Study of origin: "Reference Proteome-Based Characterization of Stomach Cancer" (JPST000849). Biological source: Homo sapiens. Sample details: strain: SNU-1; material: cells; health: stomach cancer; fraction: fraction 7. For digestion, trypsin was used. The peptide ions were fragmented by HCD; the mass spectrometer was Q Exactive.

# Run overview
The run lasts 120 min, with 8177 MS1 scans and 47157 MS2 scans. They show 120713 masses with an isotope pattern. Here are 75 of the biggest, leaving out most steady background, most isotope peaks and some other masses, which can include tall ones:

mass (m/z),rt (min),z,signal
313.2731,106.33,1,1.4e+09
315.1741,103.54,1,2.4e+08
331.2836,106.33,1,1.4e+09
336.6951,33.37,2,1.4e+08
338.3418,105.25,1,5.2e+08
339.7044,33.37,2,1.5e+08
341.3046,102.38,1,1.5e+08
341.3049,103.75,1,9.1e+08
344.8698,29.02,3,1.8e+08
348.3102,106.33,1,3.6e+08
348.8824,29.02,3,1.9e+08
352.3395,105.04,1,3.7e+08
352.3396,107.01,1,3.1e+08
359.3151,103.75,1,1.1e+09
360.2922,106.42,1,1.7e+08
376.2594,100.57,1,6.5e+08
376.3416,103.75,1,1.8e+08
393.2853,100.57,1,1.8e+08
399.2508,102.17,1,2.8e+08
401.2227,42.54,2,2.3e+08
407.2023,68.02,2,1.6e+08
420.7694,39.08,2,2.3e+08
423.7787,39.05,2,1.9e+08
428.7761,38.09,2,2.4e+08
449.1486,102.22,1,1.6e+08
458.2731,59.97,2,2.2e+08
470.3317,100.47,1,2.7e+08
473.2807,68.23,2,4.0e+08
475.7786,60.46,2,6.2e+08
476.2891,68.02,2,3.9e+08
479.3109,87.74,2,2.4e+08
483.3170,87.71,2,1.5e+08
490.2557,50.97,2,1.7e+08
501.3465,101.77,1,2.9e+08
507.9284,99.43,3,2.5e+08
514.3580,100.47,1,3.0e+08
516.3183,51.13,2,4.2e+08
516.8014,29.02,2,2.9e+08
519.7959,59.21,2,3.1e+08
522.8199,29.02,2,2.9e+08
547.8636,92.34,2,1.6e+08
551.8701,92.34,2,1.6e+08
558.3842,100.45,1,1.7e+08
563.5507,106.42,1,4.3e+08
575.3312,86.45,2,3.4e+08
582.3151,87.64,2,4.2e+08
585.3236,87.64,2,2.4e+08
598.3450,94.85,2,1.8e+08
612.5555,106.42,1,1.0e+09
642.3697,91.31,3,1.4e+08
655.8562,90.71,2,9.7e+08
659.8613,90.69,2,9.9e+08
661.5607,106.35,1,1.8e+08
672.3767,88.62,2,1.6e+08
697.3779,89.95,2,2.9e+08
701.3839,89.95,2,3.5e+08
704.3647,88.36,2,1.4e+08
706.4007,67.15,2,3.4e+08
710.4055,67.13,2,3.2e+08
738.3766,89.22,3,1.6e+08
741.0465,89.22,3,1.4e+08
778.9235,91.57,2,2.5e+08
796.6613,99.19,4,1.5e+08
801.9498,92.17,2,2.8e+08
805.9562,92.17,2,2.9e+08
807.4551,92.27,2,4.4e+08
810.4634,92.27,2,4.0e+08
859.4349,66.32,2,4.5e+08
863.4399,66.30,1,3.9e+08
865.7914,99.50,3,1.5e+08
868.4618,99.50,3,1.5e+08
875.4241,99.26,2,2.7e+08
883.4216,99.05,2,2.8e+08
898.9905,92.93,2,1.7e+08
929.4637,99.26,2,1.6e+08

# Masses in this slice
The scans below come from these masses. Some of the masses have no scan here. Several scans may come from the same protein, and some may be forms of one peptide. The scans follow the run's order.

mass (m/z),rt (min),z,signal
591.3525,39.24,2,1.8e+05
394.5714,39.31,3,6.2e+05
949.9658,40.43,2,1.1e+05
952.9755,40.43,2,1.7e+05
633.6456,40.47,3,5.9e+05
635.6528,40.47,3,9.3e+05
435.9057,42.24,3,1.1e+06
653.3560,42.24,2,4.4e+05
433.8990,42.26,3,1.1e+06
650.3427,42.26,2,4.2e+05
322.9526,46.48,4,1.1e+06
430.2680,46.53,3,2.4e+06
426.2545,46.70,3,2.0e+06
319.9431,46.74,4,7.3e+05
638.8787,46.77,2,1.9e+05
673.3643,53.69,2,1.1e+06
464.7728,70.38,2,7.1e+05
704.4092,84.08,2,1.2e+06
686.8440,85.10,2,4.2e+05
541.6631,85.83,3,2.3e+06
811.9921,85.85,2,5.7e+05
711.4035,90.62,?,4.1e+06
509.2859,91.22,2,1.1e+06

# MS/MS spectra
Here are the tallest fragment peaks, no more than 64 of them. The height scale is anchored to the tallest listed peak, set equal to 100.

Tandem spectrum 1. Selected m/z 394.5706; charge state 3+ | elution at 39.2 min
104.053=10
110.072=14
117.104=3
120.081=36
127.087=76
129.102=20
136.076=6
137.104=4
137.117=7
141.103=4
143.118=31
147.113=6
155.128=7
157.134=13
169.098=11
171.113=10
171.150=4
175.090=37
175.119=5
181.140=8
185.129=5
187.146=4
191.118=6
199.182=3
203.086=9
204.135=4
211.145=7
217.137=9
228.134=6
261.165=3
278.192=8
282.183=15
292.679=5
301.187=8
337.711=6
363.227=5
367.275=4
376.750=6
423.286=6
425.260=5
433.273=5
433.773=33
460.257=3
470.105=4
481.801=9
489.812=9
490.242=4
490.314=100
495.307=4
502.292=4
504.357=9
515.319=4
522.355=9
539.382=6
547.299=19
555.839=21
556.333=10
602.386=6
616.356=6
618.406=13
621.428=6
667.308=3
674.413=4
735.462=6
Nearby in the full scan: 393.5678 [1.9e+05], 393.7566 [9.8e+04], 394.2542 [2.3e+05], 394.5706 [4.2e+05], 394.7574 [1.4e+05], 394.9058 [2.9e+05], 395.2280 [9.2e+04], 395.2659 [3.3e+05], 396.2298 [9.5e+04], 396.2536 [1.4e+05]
Fragment assignments:
  490.314 y8^2
  175.090 a2
  433.773 y7^2
  555.839 y9^2
  104.053 M immonium
  203.086 b2
  522.355 y4-NH3
  481.801 y8-NH3^2
  181.140 y1
  278.192 y2
  376.750 y6^2
  423.286 y3-NH3
  621.428 y5-NH3
  539.382 y4
  735.462 y6-NH3
  425.260 y7-NH3^2
  261.165 y2-NH3
Candidates:
1. AMLNNVVR(+6)PR(+6) [0.99]
Source protein: Protein HTATIP2 (HTATIP2, Q9BUP3)

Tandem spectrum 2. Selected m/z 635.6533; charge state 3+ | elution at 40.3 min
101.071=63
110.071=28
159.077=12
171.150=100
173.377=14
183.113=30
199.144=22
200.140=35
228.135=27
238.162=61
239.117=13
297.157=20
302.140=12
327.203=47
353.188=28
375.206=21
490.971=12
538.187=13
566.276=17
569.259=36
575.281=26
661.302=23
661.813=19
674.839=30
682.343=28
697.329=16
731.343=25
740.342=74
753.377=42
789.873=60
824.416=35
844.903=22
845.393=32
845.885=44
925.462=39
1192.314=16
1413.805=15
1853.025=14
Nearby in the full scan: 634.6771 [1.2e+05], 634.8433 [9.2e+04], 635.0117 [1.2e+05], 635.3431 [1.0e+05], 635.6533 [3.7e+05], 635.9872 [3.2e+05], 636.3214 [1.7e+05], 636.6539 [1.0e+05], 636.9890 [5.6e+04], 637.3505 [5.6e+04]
Fragment assignments:
  171.150 a2
  740.342 y15^2
  101.071 Q immonium
  238.162 y2
  789.873 y16^2
  327.203 b3
  753.377 y7
  925.462 y9
  569.259 y5
  824.416 y8
  200.140 internal VQ-CO
  845.393 y17-NH3^2
  682.343 y6
  353.188 y3
  110.071 H immonium
  228.135 internal VQ
  575.281 y11^2
  731.343 y15-H2O^2
  661.302 y13^2
  199.144 b2
  844.903 y17-H2O^2
  566.276 y11-H2O^2
  159.077 internal SA
Candidates:
1. VVQVSAGDSHTAALTDDGR(+6) [0.99]
Source protein: Regulator of chromosome condensation (RCC1, P18754)

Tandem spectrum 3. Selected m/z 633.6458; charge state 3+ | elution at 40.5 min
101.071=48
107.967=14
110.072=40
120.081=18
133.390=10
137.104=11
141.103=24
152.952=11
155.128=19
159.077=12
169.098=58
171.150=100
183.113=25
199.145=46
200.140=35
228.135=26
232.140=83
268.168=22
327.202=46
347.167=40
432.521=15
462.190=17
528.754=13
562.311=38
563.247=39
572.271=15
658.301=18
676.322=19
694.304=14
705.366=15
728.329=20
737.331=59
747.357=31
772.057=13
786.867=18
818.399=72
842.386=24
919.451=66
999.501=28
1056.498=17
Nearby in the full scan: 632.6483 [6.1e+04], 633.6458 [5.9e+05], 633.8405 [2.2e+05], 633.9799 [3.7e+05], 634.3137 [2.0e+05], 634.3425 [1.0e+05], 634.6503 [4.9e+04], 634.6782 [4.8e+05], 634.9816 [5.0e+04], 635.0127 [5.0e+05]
Compared with scan 2, this peptide measures about 6.02 Da lighter. Shared peaks include that scan's b2 and b3. Shifted by that mass: that scan's y2 to 232.140, y3 to 347.167, y5 to 563.247, y6 to 676.322, y7 to 747.357.
Fragment assignments:
  171.150 a2
  232.140 y2
  818.399 y8
  919.451 y9
  737.331 y15^2
  101.071 Q immonium
  199.145 b2
  327.202 b3
  110.072 H immonium
  347.167 y3
  563.247 y5
  200.140 internal VQ-CO
  747.357 y7
  228.135 internal VQ
  842.386 y17-NH3^2
  728.329 y15-H2O^2
  676.322 y6
  786.867 y16^2
  658.301 y13^2
  1056.498 y10
  462.190 y4
  572.271 y11^2
  528.754 y10^2
  159.077 internal SA
Candidates:
1. VVQVSAGDSHTAALTDDGR [0.99]
Source protein: Regulator of chromosome condensation (RCC1, P18754)

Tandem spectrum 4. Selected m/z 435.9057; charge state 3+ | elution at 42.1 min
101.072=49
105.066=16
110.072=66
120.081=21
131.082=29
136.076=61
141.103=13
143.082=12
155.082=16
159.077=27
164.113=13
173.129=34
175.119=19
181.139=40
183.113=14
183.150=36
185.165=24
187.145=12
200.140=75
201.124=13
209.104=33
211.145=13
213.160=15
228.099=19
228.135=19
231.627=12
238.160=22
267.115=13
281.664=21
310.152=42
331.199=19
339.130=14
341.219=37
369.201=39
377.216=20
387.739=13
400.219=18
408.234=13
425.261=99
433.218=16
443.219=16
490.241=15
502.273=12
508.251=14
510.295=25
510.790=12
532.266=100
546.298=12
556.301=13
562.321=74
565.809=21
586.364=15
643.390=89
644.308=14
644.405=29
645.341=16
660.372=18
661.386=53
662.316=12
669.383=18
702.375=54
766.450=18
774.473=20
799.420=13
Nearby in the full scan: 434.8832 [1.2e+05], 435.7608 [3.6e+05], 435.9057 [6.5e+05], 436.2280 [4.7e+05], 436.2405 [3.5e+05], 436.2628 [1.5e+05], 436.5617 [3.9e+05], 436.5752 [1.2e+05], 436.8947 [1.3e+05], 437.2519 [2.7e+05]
Fragment assignments:
  425.261 y3
  562.321 y4
  110.072 H immonium
  661.386 y5
  101.072 Q immonium
  181.139 y1
  131.082 a2
  159.077 b2
  510.295 y9^2
  120.081 F immonium
  281.664 y4^2
  565.809 y10-NH3^2
  774.473 y6
  331.199 y5^2
  164.113 y1-NH3
  387.739 y6^2
  408.234 y3-NH3
Candidates:
1. ASQGSTLVHPFR(+6) [0.99]
Source protein: Nucleolar protein 14 (NOP14, P78316)

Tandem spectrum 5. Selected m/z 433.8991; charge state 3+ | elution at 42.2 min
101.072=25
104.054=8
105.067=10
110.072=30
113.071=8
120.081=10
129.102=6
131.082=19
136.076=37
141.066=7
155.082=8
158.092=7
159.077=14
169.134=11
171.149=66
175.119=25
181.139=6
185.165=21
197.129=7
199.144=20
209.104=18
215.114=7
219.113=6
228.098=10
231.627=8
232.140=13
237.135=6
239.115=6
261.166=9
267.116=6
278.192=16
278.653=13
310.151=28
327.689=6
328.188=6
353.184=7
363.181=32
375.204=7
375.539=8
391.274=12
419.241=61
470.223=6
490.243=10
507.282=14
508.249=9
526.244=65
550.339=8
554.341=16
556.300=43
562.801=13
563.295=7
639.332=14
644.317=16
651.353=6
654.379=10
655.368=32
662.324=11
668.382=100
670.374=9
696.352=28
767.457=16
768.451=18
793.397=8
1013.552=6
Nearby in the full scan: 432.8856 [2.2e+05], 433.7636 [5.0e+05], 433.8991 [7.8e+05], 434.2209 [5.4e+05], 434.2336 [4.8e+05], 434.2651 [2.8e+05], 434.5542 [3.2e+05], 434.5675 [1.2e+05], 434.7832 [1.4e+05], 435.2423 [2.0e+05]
Compared with scan 4, the neutral mass is about 6.02 Da lighter. Recurring here: scan 4's b2. Moved by the same mass, divided by the ion's charge: scan 4's y1 to 175.119, y3 to 419.241, y4 to 556.300, y4^2 to 278.653, y5 to 655.368.
Fragment assignments:
  419.241 y3
  556.300 y4
  655.368 y5
  110.072 H immonium
  101.072 Q immonium
  175.119 y1
  131.082 a2
  768.451 y6
  507.282 y9^2
  159.077 b2
  562.801 y10-NH3^2
  278.653 y4^2
  120.081 F immonium
  158.092 y1-NH3
  141.066 b2-H2O
  328.188 y5^2
  1013.552 y9
Candidates:
1. ASQGSTLVHPFR [0.99]
Source protein: Nucleolar protein 14 (NOP14, P78316)

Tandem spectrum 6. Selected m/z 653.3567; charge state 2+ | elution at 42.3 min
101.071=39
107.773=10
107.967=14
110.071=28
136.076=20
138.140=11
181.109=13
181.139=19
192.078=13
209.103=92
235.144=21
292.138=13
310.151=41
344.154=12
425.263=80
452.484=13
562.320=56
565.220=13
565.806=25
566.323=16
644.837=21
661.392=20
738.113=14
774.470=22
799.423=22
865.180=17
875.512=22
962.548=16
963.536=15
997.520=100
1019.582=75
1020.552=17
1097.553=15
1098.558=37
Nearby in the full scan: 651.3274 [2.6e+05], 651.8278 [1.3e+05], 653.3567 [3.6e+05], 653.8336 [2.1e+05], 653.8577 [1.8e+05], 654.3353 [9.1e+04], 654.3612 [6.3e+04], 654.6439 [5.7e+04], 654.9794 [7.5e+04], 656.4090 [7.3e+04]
Same neutral mass as scan 4, in a different charge state and at about the same time. Shared peaks include that scan's y1, y3, y4, y5 and y6.
Fragment assignments:
  425.263 y3
  1019.582 y9
  562.320 y4
  101.071 Q immonium
  110.071 H immonium
  565.806 y10-NH3^2
  774.470 y6
  875.512 y7
  644.837 parent-NH3^2
  661.392 y5
  181.139 y1
  962.548 y8
  344.154 b4
Candidates:
1. ASQGSTLVHPFR(+6) [0.99]
Source protein: Nucleolar protein 14 (NOP14, P78316)

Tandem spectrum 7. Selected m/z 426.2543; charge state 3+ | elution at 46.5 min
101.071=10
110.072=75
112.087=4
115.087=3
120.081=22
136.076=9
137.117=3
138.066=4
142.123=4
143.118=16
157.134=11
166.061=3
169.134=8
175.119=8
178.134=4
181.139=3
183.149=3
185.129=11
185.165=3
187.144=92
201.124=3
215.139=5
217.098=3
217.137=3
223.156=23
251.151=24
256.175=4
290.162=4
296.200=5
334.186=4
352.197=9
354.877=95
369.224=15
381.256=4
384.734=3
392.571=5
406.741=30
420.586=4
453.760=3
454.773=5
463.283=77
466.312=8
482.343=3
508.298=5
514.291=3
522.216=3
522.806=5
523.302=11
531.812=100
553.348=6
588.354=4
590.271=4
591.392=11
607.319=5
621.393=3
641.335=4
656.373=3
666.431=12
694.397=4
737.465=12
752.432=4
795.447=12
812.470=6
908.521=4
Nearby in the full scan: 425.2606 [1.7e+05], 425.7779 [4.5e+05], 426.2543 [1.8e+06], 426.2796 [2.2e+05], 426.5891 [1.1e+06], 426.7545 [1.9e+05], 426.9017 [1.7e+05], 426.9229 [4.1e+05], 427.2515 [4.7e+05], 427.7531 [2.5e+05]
Fragment assignments:
  531.812 y9^2
  354.877 y9^3
  187.144 a2
  463.283 y8^2
  110.072 H immonium
  406.741 y7^2
  251.151 internal IH
  223.156 internal IH-CO
  369.224 y3
  795.447 y7-NH3
  523.302 y9-NH3^2
  352.197 b3
  175.119 y1
  812.470 y7
  508.298 y4-NH3
  454.773 b8^2
  215.139 b2
  392.571 y10^3
  522.806 y9-H2O^2
  112.087 R-NH3 immonium
  334.186 b3-H2O
  752.432 b7
  588.354 y10^2
  201.124 internal LS
Candidates:
1. TIHLSSIRPPR [0.99]
Source protein: Staphylococcal nuclease domain-containing protein 1 (SND1, Q7KZF4)

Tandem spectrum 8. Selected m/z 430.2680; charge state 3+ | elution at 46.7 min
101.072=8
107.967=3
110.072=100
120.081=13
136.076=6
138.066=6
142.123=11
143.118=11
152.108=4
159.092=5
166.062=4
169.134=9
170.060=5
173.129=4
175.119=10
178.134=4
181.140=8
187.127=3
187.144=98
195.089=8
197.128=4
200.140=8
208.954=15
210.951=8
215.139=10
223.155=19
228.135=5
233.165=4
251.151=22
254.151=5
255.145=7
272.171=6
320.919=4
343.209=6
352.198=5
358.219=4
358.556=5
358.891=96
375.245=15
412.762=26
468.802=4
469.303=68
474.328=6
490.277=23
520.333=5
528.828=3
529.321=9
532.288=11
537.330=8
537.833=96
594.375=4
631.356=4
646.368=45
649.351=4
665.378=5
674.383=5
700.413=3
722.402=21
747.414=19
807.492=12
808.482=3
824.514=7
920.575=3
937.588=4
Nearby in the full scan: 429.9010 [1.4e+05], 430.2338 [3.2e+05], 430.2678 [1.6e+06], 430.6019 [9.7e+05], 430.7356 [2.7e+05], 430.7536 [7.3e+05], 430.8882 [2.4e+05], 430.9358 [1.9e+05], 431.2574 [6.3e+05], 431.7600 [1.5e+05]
Relative to scan 7, the neutral mass is about 12.04 Da heavier. Recurring here: scan 7's b2 and b3. Moved by the same mass, divided by the ion's charge: that scan's y7 to 824.514, y7^2 to 412.762, y8^2 to 469.303, y9^2 to 537.833, y9^3 to 358.891.
Fragment assignments:
  110.072 H immonium
  187.144 a2
  358.891 y9^3
  537.833 y9^2
  469.303 y8^2
  412.762 y7^2
  251.151 internal IH
  223.155 internal IH-CO
  375.245 y3
  807.492 y7-NH3
  215.139 b2
  529.321 y9-NH3^2
  181.140 y1
  824.514 y7
  352.198 b3
  594.375 y10^2
  358.219 y3-NH3
  197.128 b2-H2O
  528.828 y9-H2O^2
  920.575 y8-NH3
Candidates:
1. TIHLSSIR(+6)PPR(+6) [0.99]
Source protein: Staphylococcal nuclease domain-containing protein 1 (SND1, Q7KZF4)

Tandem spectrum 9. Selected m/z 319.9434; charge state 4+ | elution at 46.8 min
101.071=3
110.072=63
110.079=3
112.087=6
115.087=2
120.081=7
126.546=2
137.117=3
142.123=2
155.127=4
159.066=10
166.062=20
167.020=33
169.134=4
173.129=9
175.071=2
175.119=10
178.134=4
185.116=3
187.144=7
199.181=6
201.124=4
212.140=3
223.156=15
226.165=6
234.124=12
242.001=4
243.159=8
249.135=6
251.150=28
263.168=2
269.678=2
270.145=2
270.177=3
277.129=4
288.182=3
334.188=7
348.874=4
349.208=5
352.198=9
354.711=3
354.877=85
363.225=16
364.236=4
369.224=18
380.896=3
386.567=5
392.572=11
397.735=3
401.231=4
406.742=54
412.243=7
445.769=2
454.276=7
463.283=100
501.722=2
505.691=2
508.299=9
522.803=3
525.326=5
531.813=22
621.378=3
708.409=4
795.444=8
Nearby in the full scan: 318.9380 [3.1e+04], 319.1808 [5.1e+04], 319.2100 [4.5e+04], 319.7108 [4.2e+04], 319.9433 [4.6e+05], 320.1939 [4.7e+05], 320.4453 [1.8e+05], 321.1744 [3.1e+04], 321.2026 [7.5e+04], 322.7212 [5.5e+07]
Same neutral mass as scan 7, at another charge and at about the same time. Recurring here: scan 7's b3, y1, y3, y7^2, y8^2, y9^2, y9^3 and y10^3.
Fragment assignments:
  463.283 y8^2
  354.877 y9^3
  110.072 H immonium
  406.742 y7^2
  251.150 internal IH
  531.813 y9^2
  369.224 y3
  363.225 y6^2
  223.156 internal IH-CO
  392.572 y10^3
  175.119 y1
  352.198 b3
  508.299 y4-NH3
  173.129 internal LS-CO
  795.444 y7-NH3
  454.276 y8-H2O^2
  334.188 b3-H2O
  187.144 a2
  112.087 R-NH3 immonium
  525.326 y4
  364.236 internal IHL
  201.124 internal LS
  708.409 y6-NH3
  397.735 y7-H2O^2
  522.803 y9-H2O^2
  621.378 y5-NH3
  354.711 y6-NH3^2
  185.116 y3^2
  445.769 b8-H2O^2
  175.071 internal SS
  263.168 y4^2
Candidates:
1. TIHLSSIRPPR [0.99]
Source protein: Staphylococcal nuclease domain-containing protein 1 (SND1, Q7KZF4)

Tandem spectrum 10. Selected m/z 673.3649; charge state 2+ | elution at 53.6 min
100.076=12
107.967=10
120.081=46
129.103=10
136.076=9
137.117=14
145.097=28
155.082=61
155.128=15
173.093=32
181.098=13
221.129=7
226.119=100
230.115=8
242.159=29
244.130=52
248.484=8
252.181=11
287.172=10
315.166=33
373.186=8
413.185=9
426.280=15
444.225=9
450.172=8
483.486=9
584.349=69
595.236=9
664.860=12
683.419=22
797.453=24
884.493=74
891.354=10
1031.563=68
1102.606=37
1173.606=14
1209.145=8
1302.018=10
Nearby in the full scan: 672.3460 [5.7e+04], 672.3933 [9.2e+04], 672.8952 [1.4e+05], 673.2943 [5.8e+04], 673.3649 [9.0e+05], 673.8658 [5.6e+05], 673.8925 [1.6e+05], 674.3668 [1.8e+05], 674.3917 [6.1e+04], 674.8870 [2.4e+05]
Fragment assignments:
  226.119 b3-H2O
  884.493 y9
  584.349 y6
  1031.563 y10
  155.082 b2-H2O
  244.130 b3
  120.081 F immonium
  1102.606 y11
  315.166 b4
  173.093 b2
  242.159 y2
  145.097 a2
  797.453 y8
  683.419 y7
  155.128 y1
  426.280 y4
  1173.606 b13-H2O
  137.117 y1-H2O
  664.860 parent-NH3^2
  287.172 a4
  444.225 b5-H2O
  230.115 internal GTA
Candidates:
1. ATAAFSNVGTAISK(+8) [0.99]
Source protein: Tumor protein D53 (TPD52L1, Q16890)

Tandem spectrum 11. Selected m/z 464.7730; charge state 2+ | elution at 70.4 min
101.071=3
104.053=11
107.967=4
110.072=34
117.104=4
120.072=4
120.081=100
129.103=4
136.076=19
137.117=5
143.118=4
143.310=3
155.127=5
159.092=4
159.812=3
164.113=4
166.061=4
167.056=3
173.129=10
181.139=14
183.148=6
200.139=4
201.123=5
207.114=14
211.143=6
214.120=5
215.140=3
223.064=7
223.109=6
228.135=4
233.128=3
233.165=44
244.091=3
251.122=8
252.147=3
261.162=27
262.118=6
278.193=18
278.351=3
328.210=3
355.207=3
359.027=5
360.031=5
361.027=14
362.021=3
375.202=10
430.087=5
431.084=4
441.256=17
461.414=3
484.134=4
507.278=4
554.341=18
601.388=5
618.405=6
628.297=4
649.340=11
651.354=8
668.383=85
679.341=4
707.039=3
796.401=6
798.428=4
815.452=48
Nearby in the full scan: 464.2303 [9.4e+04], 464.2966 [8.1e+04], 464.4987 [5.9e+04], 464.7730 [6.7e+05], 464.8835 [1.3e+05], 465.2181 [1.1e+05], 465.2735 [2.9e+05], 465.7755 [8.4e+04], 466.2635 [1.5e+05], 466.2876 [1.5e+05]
Fragment assignments:
  120.081 F immonium
  668.383 y5
  815.452 y6
  233.165 a2
  261.162 b2
  136.076 Y immonium
  554.341 y4
  278.193 y2
  441.256 y3
  181.139 y1
  375.202 b3
  651.354 b5
  262.118 internal FN
  228.135 internal NL
  200.139 internal NL-CO
  798.428 y6-NH3
  164.113 y1-NH3
Candidates:
1. IFNLYPR(+6) [0.99]
Source protein: Dihydropyrimidinase-related protein 1 (CRMP1, Q14194) (or a close relative)

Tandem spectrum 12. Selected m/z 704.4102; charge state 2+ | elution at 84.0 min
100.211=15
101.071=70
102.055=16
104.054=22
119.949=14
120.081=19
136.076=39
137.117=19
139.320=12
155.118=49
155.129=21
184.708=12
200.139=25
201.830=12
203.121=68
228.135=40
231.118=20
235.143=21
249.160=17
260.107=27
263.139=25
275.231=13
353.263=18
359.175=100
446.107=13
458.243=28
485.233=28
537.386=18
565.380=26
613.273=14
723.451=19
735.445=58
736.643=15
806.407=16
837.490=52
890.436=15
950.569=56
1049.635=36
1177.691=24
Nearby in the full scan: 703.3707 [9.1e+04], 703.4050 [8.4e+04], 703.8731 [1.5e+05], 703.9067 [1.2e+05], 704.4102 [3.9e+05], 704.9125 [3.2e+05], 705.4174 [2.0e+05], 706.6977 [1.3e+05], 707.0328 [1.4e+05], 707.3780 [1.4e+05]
Fragment assignments:
  359.175 b3
  101.071 Q immonium
  203.121 a2
  950.569 y9
  837.490 y8
  228.135 internal QV
  1049.635 y10
  458.243 b4
  260.107 internal MQ
  200.139 internal QV-CO
  1177.691 y11
  104.054 M immonium
  155.129 y1
  231.118 b2
  137.117 y1-H2O
  723.451 y7
  353.263 y3
  537.386 y5
Candidates:
1. VMQVLNADAIVVK(+8) [0.99]
Source protein: Staphylococcal nuclease domain-containing protein 1 (SND1, Q7KZF4)

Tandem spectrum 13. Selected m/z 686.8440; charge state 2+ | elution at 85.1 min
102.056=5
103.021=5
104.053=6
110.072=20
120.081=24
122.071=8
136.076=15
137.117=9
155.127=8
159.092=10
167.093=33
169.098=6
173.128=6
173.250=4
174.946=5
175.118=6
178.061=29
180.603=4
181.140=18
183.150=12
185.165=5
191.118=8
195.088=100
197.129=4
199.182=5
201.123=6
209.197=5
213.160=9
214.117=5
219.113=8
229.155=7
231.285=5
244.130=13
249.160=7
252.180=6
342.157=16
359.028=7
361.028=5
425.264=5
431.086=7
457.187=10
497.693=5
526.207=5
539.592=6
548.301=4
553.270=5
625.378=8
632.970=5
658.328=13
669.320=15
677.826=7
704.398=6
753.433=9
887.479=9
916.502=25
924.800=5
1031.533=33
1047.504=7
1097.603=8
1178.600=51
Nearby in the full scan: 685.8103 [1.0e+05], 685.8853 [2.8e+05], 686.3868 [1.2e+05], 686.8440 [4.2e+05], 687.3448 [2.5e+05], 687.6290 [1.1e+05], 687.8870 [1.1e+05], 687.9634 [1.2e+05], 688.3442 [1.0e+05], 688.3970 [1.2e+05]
Fragment assignments:
  195.088 b2
  1178.600 y9
  167.093 a2
  1031.533 y8
  916.502 y7
  120.081 F immonium
  110.072 H immonium
  181.140 y1
  342.157 b3
  136.076 Y immonium
  658.328 y10^2
  457.187 b4
  753.433 y6
  625.378 y5
  173.128 internal SL-CO
  201.123 internal SL
  104.053 M immonium
  425.264 y3
Candidates:
1. GHFDYQSLLMR(+6) [0.99]
Source protein: Ubiquitin-conjugating enzyme E2 Z (UBE2Z, Q9H832)

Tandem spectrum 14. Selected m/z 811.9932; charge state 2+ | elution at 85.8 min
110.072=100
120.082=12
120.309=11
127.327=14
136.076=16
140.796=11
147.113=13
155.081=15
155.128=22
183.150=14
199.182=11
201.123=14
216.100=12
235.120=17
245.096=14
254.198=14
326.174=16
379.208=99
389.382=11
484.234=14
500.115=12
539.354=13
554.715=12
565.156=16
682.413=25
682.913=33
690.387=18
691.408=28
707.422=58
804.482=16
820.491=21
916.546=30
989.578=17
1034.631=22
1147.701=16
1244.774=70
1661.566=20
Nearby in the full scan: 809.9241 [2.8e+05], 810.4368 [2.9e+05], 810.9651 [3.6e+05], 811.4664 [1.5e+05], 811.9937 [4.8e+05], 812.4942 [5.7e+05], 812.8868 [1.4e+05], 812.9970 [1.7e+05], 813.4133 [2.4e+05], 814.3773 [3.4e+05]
Fragment assignments:
  110.072 H immonium
  379.208 b3
  1244.774 y11
  707.422 y6
  682.913 y12-NH3^2
  916.546 b8
  691.408 y12^2
  682.413 y12-H2O^2
  1034.631 y9
  155.128 y1
  820.491 y7
  690.387 b6
  235.120 internal HP
  1147.701 y10
  254.198 y2
Candidates:
1. LQHPLTILPIDQVK(+8) [0.99]
Source protein: Protein sprouty homolog 4 (SPRY4, Q9C004)

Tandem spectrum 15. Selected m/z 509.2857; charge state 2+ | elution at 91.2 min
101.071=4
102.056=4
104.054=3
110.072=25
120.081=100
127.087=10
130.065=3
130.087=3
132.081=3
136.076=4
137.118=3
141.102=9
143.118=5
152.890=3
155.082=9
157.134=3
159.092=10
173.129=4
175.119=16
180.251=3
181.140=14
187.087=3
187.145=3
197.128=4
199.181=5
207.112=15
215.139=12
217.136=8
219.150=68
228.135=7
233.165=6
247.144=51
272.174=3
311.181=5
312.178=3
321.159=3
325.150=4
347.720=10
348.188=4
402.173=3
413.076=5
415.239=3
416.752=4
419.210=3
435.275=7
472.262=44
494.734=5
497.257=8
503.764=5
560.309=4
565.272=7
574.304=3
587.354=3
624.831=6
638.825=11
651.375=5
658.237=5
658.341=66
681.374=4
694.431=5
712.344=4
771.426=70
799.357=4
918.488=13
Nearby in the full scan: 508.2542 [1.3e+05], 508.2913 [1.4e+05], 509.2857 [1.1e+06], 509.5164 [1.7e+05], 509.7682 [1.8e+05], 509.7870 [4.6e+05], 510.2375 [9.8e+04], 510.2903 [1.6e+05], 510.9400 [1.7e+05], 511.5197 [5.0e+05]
Fragment assignments:
  120.081 F immonium
  771.426 y6
  219.150 a2
  658.341 y5
  247.144 b2
  472.262 y4
  181.140 y1
  918.488 y7
  159.092 W immonium
  311.181 y2-NH3
  321.159 y5-NH3^2
  415.239 y3
Candidates:
1. VFLWGSFR(+6) [0.99]
Source protein: Regulator of chromosome condensation (RCC1, P18754)

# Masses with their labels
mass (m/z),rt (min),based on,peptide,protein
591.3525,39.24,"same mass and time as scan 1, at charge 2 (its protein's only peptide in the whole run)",AMLNNVVR(+6)PR(+6),HTATIP2 (rests on one peptide)
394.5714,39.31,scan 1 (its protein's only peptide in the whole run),AMLNNVVR(+6)PR(+6),HTATIP2 (rests on one peptide)
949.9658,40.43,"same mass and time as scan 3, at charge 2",VVQVSAGDSHTAALTDDGR,RCC1
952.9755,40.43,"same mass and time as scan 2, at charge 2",VVQVSAGDSHTAALTDDGR(+6),RCC1
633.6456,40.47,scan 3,VVQVSAGDSHTAALTDDGR,RCC1
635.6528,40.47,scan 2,VVQVSAGDSHTAALTDDGR(+6),RCC1
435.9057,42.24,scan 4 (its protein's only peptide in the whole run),ASQGSTLVHPFR(+6),NOP14 (rests on one peptide)
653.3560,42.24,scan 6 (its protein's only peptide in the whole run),ASQGSTLVHPFR(+6),NOP14 (rests on one peptide)
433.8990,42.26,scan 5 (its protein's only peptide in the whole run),ASQGSTLVHPFR,NOP14 (rests on one peptide)
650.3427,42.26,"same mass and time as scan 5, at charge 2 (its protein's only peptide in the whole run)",ASQGSTLVHPFR,NOP14 (rests on one peptide)
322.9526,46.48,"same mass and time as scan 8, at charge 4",TIHLSSIR(+6)PPR(+6),SND1
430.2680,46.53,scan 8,TIHLSSIR(+6)PPR(+6),SND1
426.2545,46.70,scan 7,TIHLSSIRPPR,SND1
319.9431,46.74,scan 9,TIHLSSIRPPR,SND1
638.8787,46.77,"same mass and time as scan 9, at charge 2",TIHLSSIRPPR,SND1
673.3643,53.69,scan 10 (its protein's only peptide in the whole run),ATAAFSNVGTAISK(+8),TPD52L1 (rests on one peptide)
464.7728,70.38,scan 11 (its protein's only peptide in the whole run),IFNLYPR(+6),CRMP1 (or a close relative) (rests on one peptide)
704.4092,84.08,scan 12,VMQVLNADAIVVK(+8),SND1
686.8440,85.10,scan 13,GHFDYQSLLMR(+6),UBE2Z
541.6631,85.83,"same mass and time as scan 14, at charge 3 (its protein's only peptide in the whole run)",LQHPLTILPIDQVK(+8),SPRY4 (rests on one peptide)
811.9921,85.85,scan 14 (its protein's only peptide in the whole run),LQHPLTILPIDQVK(+8),SPRY4 (rests on one peptide)
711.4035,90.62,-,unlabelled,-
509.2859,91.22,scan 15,VFLWGSFR(+6),RCC1

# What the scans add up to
- Scans 2, 3 and 15: 2 peptides of Regulator of chromosome condensation (RCC1, P18754). These scans cover residues 121-147 of its 421 residues.
- Scans 7, 8, 9 and 12: 2 peptides of Staphylococcal nuclease domain-containing protein 1 (SND1, Q7KZF4). These scans cover residues 347-359 and 367-377 of its 910 residues.